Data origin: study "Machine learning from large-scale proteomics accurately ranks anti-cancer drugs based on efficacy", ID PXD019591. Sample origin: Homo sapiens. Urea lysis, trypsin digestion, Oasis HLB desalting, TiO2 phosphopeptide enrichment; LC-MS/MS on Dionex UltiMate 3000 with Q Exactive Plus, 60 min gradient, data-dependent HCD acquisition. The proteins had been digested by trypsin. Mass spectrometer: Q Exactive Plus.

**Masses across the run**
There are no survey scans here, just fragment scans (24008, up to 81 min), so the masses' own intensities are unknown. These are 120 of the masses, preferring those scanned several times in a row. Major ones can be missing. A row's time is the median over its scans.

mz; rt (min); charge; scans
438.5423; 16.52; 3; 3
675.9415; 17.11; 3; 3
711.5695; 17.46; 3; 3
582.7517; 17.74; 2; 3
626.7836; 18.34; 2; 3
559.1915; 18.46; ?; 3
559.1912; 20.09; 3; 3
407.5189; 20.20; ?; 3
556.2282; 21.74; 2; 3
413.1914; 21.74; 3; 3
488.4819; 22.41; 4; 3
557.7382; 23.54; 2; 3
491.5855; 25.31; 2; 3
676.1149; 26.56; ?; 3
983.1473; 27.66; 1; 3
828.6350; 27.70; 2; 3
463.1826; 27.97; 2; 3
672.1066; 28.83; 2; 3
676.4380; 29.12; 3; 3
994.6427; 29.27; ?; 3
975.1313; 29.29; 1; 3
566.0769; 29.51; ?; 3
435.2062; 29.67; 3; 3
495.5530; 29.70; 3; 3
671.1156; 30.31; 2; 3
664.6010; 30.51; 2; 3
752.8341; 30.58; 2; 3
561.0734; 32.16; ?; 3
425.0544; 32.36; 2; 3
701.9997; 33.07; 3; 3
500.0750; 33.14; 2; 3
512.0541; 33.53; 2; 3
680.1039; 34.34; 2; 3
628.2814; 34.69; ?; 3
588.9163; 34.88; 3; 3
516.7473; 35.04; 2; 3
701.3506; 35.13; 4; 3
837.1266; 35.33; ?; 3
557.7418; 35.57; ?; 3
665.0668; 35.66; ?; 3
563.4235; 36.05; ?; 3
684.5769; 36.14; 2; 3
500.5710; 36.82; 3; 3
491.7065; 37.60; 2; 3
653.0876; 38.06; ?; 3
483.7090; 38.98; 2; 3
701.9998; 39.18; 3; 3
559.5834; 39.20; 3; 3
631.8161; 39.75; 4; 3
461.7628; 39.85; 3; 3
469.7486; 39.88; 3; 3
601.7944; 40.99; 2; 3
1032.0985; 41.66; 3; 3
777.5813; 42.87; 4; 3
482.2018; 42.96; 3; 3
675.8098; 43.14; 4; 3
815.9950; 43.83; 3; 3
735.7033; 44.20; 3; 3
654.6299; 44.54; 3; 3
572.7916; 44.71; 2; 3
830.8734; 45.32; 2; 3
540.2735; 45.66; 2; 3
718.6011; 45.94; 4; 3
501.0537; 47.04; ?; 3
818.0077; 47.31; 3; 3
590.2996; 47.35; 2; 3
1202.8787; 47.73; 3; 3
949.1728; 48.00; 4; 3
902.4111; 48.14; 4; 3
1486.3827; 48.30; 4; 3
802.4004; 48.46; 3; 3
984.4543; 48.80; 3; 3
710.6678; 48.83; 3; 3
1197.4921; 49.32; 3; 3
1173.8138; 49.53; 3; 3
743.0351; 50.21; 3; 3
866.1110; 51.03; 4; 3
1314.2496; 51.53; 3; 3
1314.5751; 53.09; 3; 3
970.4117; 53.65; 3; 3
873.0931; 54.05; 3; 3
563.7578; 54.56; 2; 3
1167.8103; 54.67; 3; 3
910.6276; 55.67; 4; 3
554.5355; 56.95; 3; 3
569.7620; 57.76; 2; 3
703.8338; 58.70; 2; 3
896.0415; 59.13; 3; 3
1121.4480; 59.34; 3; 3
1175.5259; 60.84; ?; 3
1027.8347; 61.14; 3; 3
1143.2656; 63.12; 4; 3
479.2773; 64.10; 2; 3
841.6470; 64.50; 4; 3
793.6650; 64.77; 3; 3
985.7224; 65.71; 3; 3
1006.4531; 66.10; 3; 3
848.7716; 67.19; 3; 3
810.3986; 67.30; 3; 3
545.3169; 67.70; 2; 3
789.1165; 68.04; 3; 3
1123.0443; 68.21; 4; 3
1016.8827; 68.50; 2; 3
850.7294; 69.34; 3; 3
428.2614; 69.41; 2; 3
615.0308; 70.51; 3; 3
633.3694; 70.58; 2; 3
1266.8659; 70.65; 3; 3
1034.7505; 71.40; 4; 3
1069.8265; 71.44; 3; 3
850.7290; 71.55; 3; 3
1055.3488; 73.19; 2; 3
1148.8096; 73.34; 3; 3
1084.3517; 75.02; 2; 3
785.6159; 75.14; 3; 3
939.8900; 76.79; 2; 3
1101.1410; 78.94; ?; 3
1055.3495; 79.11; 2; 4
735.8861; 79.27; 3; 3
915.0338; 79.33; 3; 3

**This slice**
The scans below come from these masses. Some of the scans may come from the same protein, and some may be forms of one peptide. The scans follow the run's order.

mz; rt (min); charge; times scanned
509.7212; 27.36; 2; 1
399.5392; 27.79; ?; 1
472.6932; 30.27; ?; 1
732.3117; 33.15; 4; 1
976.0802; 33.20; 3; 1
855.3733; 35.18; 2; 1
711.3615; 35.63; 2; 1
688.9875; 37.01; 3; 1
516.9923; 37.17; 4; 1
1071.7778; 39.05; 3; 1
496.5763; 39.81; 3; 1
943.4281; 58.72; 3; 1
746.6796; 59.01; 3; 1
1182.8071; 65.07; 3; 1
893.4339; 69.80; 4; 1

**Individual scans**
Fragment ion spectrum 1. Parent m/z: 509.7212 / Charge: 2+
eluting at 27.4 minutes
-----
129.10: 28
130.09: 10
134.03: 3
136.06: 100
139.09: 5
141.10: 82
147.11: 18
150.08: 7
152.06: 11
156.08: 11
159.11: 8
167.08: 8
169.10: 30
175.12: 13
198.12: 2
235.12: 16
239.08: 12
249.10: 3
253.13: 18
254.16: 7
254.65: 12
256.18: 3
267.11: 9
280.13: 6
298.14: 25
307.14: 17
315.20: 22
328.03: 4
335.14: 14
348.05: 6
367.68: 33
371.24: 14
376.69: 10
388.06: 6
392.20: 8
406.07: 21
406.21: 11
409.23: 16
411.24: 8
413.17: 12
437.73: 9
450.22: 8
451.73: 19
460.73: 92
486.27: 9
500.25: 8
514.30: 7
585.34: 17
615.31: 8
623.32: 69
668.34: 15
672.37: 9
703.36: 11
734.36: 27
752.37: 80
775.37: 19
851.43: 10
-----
Matches: {"S(ph)VEDVRPH": "99%"}
Protein: Protein PRRC2C (PRRC2C, Q9Y520)
Ion assignments: 156.08 y1 +H, 253.13 y2 +P, 409.23 y3 +R, 254.65 y4++ +V, 623.32 y5 +D, 752.37 y6 +E, 376.69 y6++, 851.43 y7 +V, 235.12 y2-H2O, 392.20 y3-NH3, 734.36 y6-H2O, 367.68 y6-H2O++, 169.10 b2-H3PO4, 298.14 b3-H3PO4, 413.17 b4-H3PO4, 668.34 b6-H3PO4, 239.08 a2, 460.73 parent-H3PO4++, 254.16 internal RP, 256.18 internal VR, 500.25 internal EDVR

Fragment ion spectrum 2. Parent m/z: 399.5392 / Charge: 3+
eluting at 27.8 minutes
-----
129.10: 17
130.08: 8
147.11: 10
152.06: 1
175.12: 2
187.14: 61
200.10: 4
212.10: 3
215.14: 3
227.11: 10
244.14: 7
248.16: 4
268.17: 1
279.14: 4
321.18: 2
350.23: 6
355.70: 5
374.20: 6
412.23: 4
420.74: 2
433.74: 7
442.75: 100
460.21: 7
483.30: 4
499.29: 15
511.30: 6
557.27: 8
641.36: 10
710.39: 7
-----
Matches: {"SNERT(ph)VILGK": "30%", "S(ph)NERTVILGK": "5%"}
Protein: Synemin (SYNM, O15061), if the peptide is right
Ion assignments, taking the likeliest candidate: 147.11 y1 +K, 710.39 y6, 355.70 y6++, 433.74 y7++ +R, 129.10 y1-H2O, 130.08 y1-NH3

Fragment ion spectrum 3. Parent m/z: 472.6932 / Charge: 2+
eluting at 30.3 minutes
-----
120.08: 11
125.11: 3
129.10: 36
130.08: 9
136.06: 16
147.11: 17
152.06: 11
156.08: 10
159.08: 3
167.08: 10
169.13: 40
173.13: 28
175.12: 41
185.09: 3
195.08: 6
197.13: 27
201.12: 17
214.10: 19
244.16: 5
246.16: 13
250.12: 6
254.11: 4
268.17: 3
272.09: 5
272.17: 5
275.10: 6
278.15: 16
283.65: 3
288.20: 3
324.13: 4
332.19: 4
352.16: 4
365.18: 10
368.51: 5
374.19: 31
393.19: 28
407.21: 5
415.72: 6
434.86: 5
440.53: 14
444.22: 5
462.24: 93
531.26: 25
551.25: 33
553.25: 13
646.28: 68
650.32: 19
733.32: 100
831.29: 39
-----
Matches: {"LSDS(ph)PSMK": "99%"}
Protein: Polymerase delta-interacting protein 3 (POLDIP3, Q9BY77)
Ion assignments: 147.11 y1 +K, 278.15 y2 +M, 365.18 y3 +S, 462.24 y4 +P, 831.29 y7 +SDS(ph), 201.12 b2 +LS, 129.10 y1-H2O, 130.08 y1-NH3, 444.22 y4-H2O, 531.26 y5-H3PO4, 646.28 y6-H3PO4, 733.32 y7-H3PO4, 173.13 a2, 167.08 internal PS-H2O, 185.09 internal PS

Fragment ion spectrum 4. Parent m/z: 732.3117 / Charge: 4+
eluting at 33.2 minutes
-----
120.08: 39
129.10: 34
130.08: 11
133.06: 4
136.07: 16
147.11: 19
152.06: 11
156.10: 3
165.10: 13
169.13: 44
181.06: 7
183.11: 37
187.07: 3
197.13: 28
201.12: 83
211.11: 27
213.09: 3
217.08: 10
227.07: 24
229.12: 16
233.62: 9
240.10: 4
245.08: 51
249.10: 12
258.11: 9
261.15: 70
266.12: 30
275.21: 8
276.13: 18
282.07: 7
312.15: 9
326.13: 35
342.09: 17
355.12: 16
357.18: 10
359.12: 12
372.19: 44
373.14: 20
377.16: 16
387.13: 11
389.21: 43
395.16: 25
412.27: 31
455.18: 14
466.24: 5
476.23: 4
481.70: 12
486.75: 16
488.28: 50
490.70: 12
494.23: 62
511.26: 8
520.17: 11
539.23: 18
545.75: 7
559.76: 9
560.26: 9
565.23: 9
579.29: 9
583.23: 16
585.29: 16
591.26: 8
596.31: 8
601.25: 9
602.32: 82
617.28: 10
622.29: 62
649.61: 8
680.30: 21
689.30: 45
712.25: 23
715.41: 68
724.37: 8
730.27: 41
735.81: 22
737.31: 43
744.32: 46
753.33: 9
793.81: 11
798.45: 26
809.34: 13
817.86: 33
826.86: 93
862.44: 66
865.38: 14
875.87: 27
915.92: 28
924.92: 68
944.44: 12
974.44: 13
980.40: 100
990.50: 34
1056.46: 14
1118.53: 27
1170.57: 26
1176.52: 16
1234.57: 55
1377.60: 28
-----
Matches: {"HQEVQDQDPVFQGSDSSGYQS(ph)DHKK": "95%"}
Protein: DNA-directed RNA polymerase I subunit RPA43 (POLR1F, Q3B726)
Ion assignments: 147.11 y1 +K, 275.21 y2 +K, 412.27 y3 +H, 565.23 y9++, 377.16 y9+++, 649.61 y17+++, 266.12 b2 +HQ, 395.16 b3 +E, 494.23 b4 +V, 622.29 b5 +Q, 737.31 b6 +D, 865.38 b7 +Q, 980.40 b8 +D, 490.70 b8++, 539.23 b9++ +P, 1176.52 b10 +V, 129.10 y1-H2O, 130.08 y1-NH3, 596.31 y5-H3PO4, 724.37 y6-H3PO4, 944.44 y8-H3PO4, 1118.53 y10-H3PO4, 559.76 y10-H3PO4++, 1377.60 y13-H3PO4, 689.30 y13-H3PO4++, 753.33 y14-H3PO4++, 793.81 y14-NH3++, 826.86 y15-H3PO4++, 924.92 y17-H3PO4++, 249.10 b2-NH3, 476.23 b4-H2O, 481.70 b8-H2O++, 466.24 a4, 312.15 internal DPV, 357.18 internal QEV, 359.12 internal DQD, 120.08 Imm-F, 560.26 y10-H3PO4++ isotope

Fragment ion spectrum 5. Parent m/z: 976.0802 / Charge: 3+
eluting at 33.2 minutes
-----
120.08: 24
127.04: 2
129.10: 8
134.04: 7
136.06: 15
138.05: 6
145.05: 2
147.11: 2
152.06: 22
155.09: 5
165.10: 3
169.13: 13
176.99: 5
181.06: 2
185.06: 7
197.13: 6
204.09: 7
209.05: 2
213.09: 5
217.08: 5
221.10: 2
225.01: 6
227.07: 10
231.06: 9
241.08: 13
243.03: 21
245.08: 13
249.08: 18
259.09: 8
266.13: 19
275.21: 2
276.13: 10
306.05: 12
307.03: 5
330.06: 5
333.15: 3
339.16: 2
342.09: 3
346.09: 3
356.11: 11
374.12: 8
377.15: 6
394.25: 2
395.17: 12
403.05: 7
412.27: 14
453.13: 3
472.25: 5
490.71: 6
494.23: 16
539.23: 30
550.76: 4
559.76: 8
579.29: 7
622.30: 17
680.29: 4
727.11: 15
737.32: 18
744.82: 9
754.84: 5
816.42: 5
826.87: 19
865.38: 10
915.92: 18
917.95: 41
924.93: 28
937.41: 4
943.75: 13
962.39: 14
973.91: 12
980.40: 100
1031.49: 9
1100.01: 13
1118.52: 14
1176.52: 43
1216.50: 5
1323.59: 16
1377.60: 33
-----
Same neutral mass as scan 4, in a different charge state and at about the same time. The peaks in common include that scan's b7, b8, b8++, b9++, b10, y1, y2 and y3.
Matches: {"HQEVQDQDPVFQGSDSSGYQS(ph)DHKK": "90%", "HQEVQDQDPVFQGSDSS(ph)GYQSDHKK": "5%"}
Protein: DNA-directed RNA polymerase I subunit RPA43 (POLR1F, Q3B726)
Ion assignments, taking the likeliest candidate: 147.11 y1 +K, 275.21 y2 +K, 412.27 y3 +H, 1216.50 y10, 973.91 y17++, 266.13 b2 +HQ, 395.17 b3 +E, 494.23 b4 +V, 622.30 b5 +Q, 737.32 b6 +D, 865.38 b7 +Q, 980.40 b8 +D, 490.71 b8++, 539.23 b9++ +P, 1176.52 b10 +V, 1323.59 b11 +F, 754.84 b13++ +QG, 129.10 y1-H2O, 1031.49 y9-H3PO4, 1118.52 y10-H3PO4, 559.76 y10-H3PO4++, 1377.60 y13-H3PO4, 826.87 y15-H3PO4++, 924.93 y17-H3PO4++, 377.15 b3-H2O, 962.39 b8-H2O, 169.13 internal PV-CO, 197.13 internal PV, 213.09 internal DP, 276.13 internal FQ, 333.15 internal FQG, 472.25 internal PVFQ, 120.08 Imm-F

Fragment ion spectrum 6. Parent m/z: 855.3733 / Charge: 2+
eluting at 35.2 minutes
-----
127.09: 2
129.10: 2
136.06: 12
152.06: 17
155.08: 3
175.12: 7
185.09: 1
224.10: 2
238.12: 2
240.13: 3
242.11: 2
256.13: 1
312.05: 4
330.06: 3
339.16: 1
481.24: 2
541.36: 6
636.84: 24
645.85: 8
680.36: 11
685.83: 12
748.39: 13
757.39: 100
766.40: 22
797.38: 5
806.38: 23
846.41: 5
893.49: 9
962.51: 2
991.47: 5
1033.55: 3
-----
Matches: {"GPSPAAAS(ph)PEGS(ph)PLRR": "90%"}
Protein: GEM-interacting protein (GMIP, Q9P107)
Ion assignments: 175.12 y1 +R, 541.36 y4 +PLR, 991.47 y8, 155.08 b2 +GP, 242.11 b3 +S, 339.16 b4 +P, 481.24 b6 +AA, 893.49 y8-H3PO4, 685.83 y13-H3PO4++, 224.10 b3-H2O, 127.09 a2, 806.38 parent-H3PO4++, 238.12 internal SPA-H2O, 240.13 internal PAA, 256.13 internal SPA

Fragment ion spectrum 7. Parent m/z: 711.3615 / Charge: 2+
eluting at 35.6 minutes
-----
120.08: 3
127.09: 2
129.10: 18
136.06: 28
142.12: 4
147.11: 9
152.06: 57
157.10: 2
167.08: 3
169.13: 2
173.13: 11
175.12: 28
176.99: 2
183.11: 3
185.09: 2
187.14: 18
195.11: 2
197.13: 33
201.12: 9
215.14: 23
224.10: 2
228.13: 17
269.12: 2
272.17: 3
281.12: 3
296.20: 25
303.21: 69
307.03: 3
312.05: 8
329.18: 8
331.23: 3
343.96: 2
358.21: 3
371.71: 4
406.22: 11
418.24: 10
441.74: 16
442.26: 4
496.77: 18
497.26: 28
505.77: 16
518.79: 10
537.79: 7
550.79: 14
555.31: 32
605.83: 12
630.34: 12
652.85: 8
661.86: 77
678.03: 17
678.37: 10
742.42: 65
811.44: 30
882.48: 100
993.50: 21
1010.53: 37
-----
Matches: {"ITVQAS(ph)PNLDKR": "99%"}
Protein: Mitogen-activated protein kinase kinase kinase 21 (MAP3K21, Q5TCX8)
Ion assignments: 175.12 y1 +R, 303.21 y2 +K, 418.24 y3 +D, 742.42 y6 +PNL, 371.71 y6++, 215.14 b2 +IT, 811.44 y7-H3PO4, 406.22 y7-H3PO4++, 882.48 y8-H3PO4, 441.74 y8-H3PO4++, 1010.53 y9-H3PO4, 505.77 y9-H3PO4++, 555.31 y10-H3PO4++, 605.83 y11-H3PO4++, 197.13 b2-H2O, 296.20 b3-H2O, 187.14 a2, 173.13 internal TV-CO, 183.11 internal TV-H2O, 201.12 internal TV, 228.13 internal VQ, 329.18 internal TVQ

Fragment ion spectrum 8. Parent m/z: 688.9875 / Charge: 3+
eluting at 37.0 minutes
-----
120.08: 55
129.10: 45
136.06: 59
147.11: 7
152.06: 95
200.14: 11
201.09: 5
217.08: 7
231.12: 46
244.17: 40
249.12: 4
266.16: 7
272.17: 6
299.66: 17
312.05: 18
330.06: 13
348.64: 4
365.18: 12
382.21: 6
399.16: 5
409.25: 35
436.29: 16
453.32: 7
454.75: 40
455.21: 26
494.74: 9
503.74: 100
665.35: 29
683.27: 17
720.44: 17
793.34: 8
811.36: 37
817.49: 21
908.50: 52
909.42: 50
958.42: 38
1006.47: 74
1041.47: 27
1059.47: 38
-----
Matches: {"KHSEEAEFTPPLKC(cam)S(ph)PK": "90%"}
Protein: DNA-directed RNA polymerase I subunit RPA43 (POLR1F, Q3B726)
Ion assignments: 147.11 y1 +K, 244.17 y2 +P, 909.42 y7, 455.21 y7++, 1006.47 y8 +P, 503.74 y8++, 266.16 b2 +KH, 811.36 b7, 958.42 b8 +F, 1059.47 b9 +T, 129.10 y1-H2O, 908.50 y8-H3PO4, 454.75 y8-H3PO4++, 494.74 y8-H2O++, 793.34 b7-H2O, 1041.47 b9-H2O, 201.09 internal EA, 217.08 internal SE, 249.12 internal FT, 436.29 internal PPLK, 120.08 Imm-F

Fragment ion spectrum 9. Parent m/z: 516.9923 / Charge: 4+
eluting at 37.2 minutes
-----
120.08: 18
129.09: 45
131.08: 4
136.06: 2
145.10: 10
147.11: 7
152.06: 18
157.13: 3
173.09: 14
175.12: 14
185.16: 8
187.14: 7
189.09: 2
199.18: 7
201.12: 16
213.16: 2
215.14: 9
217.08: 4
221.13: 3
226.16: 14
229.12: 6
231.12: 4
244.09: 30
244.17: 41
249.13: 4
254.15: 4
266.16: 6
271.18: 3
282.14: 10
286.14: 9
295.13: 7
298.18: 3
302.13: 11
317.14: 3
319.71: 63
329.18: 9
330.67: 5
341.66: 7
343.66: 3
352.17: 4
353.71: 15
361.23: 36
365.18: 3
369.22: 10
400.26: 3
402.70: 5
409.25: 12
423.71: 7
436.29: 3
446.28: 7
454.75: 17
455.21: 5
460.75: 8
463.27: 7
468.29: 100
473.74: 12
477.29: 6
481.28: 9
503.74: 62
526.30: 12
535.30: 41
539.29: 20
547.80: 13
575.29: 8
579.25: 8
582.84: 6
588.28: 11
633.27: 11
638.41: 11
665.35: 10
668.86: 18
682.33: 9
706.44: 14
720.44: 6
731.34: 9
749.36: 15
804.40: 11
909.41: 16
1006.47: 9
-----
Same neutral mass as scan 8, at another charge and at about the same time. Recurring here: scan 8's b2, y1, y2, y7, y7++, y8 and y8++.
Matches: {"KHSEEAEFTPPLKC(cam)S(ph)PK": "90%"}
Protein: DNA-directed RNA polymerase I subunit RPA43 (POLR1F, Q3B726)
Ion assignments: 147.11 y1 +K, 244.17 y2 +P, 909.41 y7, 455.21 y7++, 1006.47 y8 +P, 503.74 y8++, 266.16 b2 +KH, 682.33 b6, 341.66 b6++, 226.16 y2-H2O, 454.75 y8-H3PO4++, 120.08 Imm-F

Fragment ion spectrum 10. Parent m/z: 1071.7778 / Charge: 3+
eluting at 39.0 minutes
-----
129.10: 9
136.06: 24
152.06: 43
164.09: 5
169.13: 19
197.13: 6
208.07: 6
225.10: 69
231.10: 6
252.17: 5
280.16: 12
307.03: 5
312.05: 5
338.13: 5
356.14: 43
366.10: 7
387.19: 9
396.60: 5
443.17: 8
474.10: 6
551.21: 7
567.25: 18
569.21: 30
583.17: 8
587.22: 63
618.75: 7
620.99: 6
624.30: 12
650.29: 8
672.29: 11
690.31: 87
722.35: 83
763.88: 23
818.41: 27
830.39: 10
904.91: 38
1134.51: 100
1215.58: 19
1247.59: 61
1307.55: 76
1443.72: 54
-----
Matches: {"SHMSGSPGPGGS(ph)NTAPST(ph)PVIGGSDKPGMEEK": "50%", "SHMSGSPGPGGSNT(ph)APST(ph)PVIGGSDKPGMEEK": "30%", "SHMSGS(ph)PGPGGSNTAPST(ph)PVIGGSDKPGMEEK": "5%"}
Protein: Extended synaptotagmin-2 (ESYT2, A0FGR8)
Ion assignments, taking the likeliest candidate: 690.31 y6, 818.41 y7 +K, 1134.51 y11, 1247.59 y12 +I, 624.30 y12++, 1443.72 y14 +PV, 722.35 y14++, 904.91 y17++ +PST(ph), 225.10 b2 +SH, 356.14 b3 +M, 443.17 b4 +S, 587.22 b6 +GS, 129.10 y1-H2O, 387.19 y3-H2O, 672.29 y6-H2O, 763.88 y15-H3PO4++, 338.13 b3-H2O, 569.21 b6-H2O, 618.75 b14-H3PO4++, 1307.55 b15-H3PO4, 169.13 internal PV-CO, 197.13 internal PV, 366.10 internal PST(ph)

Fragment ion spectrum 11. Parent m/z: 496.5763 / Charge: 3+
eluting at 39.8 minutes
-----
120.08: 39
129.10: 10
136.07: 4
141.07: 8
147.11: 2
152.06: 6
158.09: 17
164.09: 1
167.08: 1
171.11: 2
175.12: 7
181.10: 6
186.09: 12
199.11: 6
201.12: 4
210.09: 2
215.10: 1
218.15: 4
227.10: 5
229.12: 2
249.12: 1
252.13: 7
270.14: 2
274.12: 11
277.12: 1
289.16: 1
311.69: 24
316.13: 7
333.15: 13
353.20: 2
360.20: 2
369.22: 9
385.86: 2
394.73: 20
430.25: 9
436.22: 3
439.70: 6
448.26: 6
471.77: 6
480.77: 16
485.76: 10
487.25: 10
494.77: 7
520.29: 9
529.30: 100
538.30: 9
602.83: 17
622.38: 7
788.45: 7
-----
Matches: {"NAFPTAPS(ph)PRPPR": "99%"}
Protein: N-alpha-acetyltransferase 80 (NAA80, Q93015)
Ion assignments: 175.12 y1 +R, 369.22 y3 +PP, 622.38 y5 +PR, 311.69 y5++, 385.86 y10+++, 186.09 b2 +NA, 333.15 b3 +F, 788.45 y7-H3PO4, 394.73 y7-H3PO4++, 430.25 y8-H3PO4++, 480.77 y9-H3PO4++, 529.30 y10-H3PO4++, 602.83 y11-H3PO4++, 316.13 b3-NH3, 158.09 a2, 171.11 internal PT-CO, 181.10 internal PT-H2O, 199.11 internal PT, 252.13 internal PTA-H2O, 270.14 internal PTA, 120.08 Imm-F

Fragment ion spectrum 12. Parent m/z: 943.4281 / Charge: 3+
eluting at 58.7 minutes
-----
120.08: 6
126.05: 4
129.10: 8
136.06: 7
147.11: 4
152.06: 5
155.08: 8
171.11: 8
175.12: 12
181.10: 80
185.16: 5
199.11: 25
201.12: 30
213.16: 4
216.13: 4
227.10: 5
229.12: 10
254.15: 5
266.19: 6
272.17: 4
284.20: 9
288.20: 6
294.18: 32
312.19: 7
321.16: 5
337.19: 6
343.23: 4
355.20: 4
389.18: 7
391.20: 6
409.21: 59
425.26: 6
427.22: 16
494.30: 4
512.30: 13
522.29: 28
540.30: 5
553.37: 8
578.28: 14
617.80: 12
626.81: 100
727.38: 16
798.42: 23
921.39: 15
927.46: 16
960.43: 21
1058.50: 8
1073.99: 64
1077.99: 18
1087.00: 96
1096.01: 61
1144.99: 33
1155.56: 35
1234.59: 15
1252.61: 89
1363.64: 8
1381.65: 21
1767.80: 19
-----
Matches: {"DLPTIPGVTS(ph)PSSDEPPMEASQSHLR": "85%", "DLPTIPGVT(ph)SPSSDEPPMEASQSHLR": "10%"}
Protein: Eukaryotic translation initiation factor 4E-binding protein 1 (EIF4EBP1, Q13541)
Ion assignments, taking the likeliest candidate: 175.12 y1 +R, 288.20 y2 +L, 425.26 y3 +H, 512.30 y4 +S, 727.38 y6 +SQ, 798.42 y7 +A, 927.46 y8 +E, 1058.50 y9 +M, 1155.56 y10 +P, 578.28 y10++, 1252.61 y11 +P, 626.81 y11++, 1381.65 y12 +E, 1767.80 y16, 1144.99 y21++, 229.12 b2 +DL, 427.22 b4 +PT, 540.30 b5 +I, 391.20 y7-NH3++, 1234.59 y11-H2O, 617.80 y11-H2O++, 1363.64 y12-H2O, 1096.01 y21-H3PO4++, 409.21 b4-H2O, 522.29 b5-H2O, 201.12 a2, 155.08 internal PG, 171.11 internal PT-CO, 181.10 internal PT-H2O, 199.11 internal PT, 227.10 internal EP, 254.15 internal PGV, 294.18 internal LPT-H2O, 312.19 internal LPT, 355.20 internal PGVT

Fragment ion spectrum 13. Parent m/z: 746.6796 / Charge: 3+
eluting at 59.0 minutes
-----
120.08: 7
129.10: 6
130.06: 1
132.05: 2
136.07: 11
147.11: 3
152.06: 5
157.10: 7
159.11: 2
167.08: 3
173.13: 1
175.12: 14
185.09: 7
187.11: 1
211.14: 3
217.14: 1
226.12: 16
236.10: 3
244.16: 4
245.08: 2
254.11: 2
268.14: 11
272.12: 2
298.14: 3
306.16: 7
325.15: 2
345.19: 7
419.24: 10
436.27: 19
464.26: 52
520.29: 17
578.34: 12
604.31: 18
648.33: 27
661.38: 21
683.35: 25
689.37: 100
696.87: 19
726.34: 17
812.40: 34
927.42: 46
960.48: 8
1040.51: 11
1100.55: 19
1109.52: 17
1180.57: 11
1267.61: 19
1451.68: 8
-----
Matches: {"(pyro)-QRPVPQPSSAS(ph)LDEYTLMR": "95%"}
Protein: Insulin receptor substrate 2 (IRS2, Q9Y4H2)
Ion assignments: 175.12 y1 +R, 306.16 y2 +M, 419.24 y3 +L, 520.29 y4 +T, 683.35 y5 +Y, 812.40 y6 +E, 927.42 y7 +D, 1040.51 y8 +L, 268.14 b2 +(pyro)-QR, 464.26 b4 +PV, 689.37 b6 +PQ, 345.19 b6++, 960.48 b9 +PSS, 1109.52 y9-H3PO4, 1180.57 y10-H3PO4, 1267.61 y11-H3PO4, 1451.68 y13-H3PO4, 726.34 y13-H3PO4++, 1100.55 b11-H3PO4, 436.27 a4, 661.38 a6, 157.10 internal PS-CO, 167.08 internal PS-H2O, 185.09 internal PS, 226.12 internal PQ, 245.08 internal DE, 254.11 internal PSS-H2O, 272.12 internal PSS, 136.07 Imm-Y

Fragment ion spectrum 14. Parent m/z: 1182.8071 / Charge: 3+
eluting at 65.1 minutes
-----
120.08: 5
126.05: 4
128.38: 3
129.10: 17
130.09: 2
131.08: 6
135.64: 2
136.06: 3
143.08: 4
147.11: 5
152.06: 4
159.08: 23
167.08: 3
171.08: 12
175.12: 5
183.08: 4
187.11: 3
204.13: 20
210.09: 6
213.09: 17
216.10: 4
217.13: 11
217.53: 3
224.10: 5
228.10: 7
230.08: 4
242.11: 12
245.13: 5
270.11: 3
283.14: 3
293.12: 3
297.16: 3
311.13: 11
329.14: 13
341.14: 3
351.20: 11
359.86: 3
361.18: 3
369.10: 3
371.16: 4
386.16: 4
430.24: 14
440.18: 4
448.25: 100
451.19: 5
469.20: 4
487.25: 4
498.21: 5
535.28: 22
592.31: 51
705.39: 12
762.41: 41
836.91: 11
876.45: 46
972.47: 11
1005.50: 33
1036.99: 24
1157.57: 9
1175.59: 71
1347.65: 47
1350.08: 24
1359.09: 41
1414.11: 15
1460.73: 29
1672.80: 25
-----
Matches: {"ASSTGTES(ph)S(ph)DDFEERDPDLGDGLENGLGSPFGK": "25%", "ASS(ph)TGTESS(ph)DDFEERDPDLGDGLENGLGSPFGK": "15%", "ASS(ph)TGTES(ph)SDDFEERDPDLGDGLENGLGSPFGK": "15%", "ASSTGT(ph)ESS(ph)DDFEERDPDLGDGLENGLGSPFGK": "10%"}
Protein: GEM-interacting protein (GMIP, Q9P107), if the peptide is right
Ion assignments, taking the likeliest candidate: 147.11 y1 +K, 204.13 y2 +G, 351.20 y3 +F, 448.25 y4 +P, 535.28 y5 +S, 592.31 y6 +G, 705.39 y7 +L, 762.41 y8 +G, 876.45 y9 +N, 1005.50 y10 +E, 1175.59 y12 +GL, 1347.65 y14 +GD, 1460.73 y15 +L, 1672.80 y17 +PD, 836.91 y17++, 972.47 y19++ +RD, 1036.99 y20++ +E, 159.08 b2 +AS, 129.10 y1-H2O, 130.09 y1-NH3, 187.11 y2-NH3, 430.24 y4-H2O, 228.10 b3-H2O, 329.14 b4-H2O, 386.16 b5-H2O, 131.08 a2, 213.09 internal DP, 217.13 internal PF-CO, 224.10 internal GSP-H2O, 230.08 internal GDG, 242.11 internal GSP, 245.13 internal PF, 498.21 internal PDLGD, 120.08 Imm-F

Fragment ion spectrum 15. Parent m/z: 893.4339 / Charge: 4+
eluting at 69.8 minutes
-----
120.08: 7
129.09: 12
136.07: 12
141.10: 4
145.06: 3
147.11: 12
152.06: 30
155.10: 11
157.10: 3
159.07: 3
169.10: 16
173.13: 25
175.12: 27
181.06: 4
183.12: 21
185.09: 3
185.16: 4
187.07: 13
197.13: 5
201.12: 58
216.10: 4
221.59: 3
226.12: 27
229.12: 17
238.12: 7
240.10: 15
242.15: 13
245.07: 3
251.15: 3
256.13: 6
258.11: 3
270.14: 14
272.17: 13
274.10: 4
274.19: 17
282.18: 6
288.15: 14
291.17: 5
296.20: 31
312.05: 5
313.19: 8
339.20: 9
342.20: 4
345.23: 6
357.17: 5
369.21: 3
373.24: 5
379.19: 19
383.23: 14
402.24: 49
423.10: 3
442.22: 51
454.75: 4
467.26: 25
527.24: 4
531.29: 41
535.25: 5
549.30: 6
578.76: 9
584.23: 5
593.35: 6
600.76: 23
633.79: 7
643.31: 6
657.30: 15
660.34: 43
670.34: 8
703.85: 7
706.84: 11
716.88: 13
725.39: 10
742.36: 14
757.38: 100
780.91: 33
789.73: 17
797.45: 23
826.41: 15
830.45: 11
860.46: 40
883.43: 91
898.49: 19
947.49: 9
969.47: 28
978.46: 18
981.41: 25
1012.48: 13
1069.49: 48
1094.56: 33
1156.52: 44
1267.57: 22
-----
Matches: {"LSLSPALQDALHTFPQLQVEQSGEGS(ph)PEEGAVR": "90%"}
Protein: Proline-rich protein 12 (PRR12, Q9ULL5)
Ion assignments: 175.12 y1 +R, 274.19 y2 +V, 345.23 y3 +A, 402.24 y4 +G, 531.29 y5 +E, 660.34 y6 +E, 757.38 y7 +P, 379.19 y7++, 981.41 y9 +GS(ph), 584.23 y11++ +GE, 201.12 b2 +LS, 860.46 b16++, 643.31 y6-NH3, 826.41 y8-H3PO4, 883.43 y9-H3PO4, 442.22 y9-H3PO4++, 1012.48 y10-H3PO4, 1069.49 y11-H3PO4, 535.25 y11-H3PO4++, 1156.52 y12-H3PO4, 578.76 y12-H3PO4++, 296.20 b3-H2O, 383.23 b4-H2O, 173.13 a2, 141.10 internal PA-CO, 145.06 internal SG, 157.10 internal SP-CO, 159.07 internal DA-CO, 169.10 internal PA, 185.09 internal SP, 187.07 internal DA, 216.10 internal QS, 226.12 internal PQ, 229.12 internal VE, 238.12 internal SPA-H2O, 240.10 internal EQ-H2O, 242.15 internal LQ, 251.15 internal LH, 256.13 internal SPA, 258.11 internal EQ, 270.14 internal SLS-H2O, 274.10 internal SGE, 282.18 internal PAL, 288.15 internal SLS, 313.19 internal ALQ, 339.20 internal PQL, 357.17 internal LQD, 369.21 internal LSPA, 467.26 internal PQLQ, 120.08 Imm-F

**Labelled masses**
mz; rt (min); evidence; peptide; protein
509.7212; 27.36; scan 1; S(ph)VEDVRPH; PRRC2C
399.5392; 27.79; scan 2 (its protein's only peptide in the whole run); SNERT(ph)VILGK (only a guess); SYNM, if the peptide is right (rests on one peptide)
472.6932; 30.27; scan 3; LSDS(ph)PSMK; POLDIP3
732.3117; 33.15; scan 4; HQEVQDQDPVFQGSDSSGYQS(ph)DHKK; POLR1F
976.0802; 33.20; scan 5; HQEVQDQDPVFQGSDSSGYQS(ph)DHKK (site uncertain); POLR1F
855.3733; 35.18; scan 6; GPSPAAAS(ph)PEGS(ph)PLRR; GMIP
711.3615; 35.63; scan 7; ITVQAS(ph)PNLDKR; MAP3K21
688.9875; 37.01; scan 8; KHSEEAEFTPPLKC(cam)S(ph)PK; POLR1F
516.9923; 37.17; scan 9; KHSEEAEFTPPLKC(cam)S(ph)PK; POLR1F
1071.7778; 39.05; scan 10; SHMSGSPGPGGS(ph)NTAPST(ph)PVIGGSDKPGMEEK (site uncertain); ESYT2
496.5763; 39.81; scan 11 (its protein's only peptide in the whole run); NAFPTAPS(ph)PRPPR; NAA80 (rests on one peptide)
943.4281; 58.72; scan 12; DLPTIPGVTS(ph)PSSDEPPMEASQSHLR (site uncertain); EIF4EBP1
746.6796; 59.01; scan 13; (pyro)-QRPVPQPSSAS(ph)LDEYTLMR; IRS2
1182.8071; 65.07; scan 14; ASSTGTES(ph)S(ph)DDFEERDPDLGDGLENGLGSPFGK (only a guess); GMIP, if the peptide is right
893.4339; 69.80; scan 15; LSLSPALQDALHTFPQLQVEQSGEGS(ph)PEEGAVR; PRR12

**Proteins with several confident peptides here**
- Scans 4, 5, 8 and 9: 2 peptides of DNA-directed RNA polymerase I subunit RPA43 (POLR1F, Q3B726). These scans cover residues 284-308 and 314-330 of its 338 residues.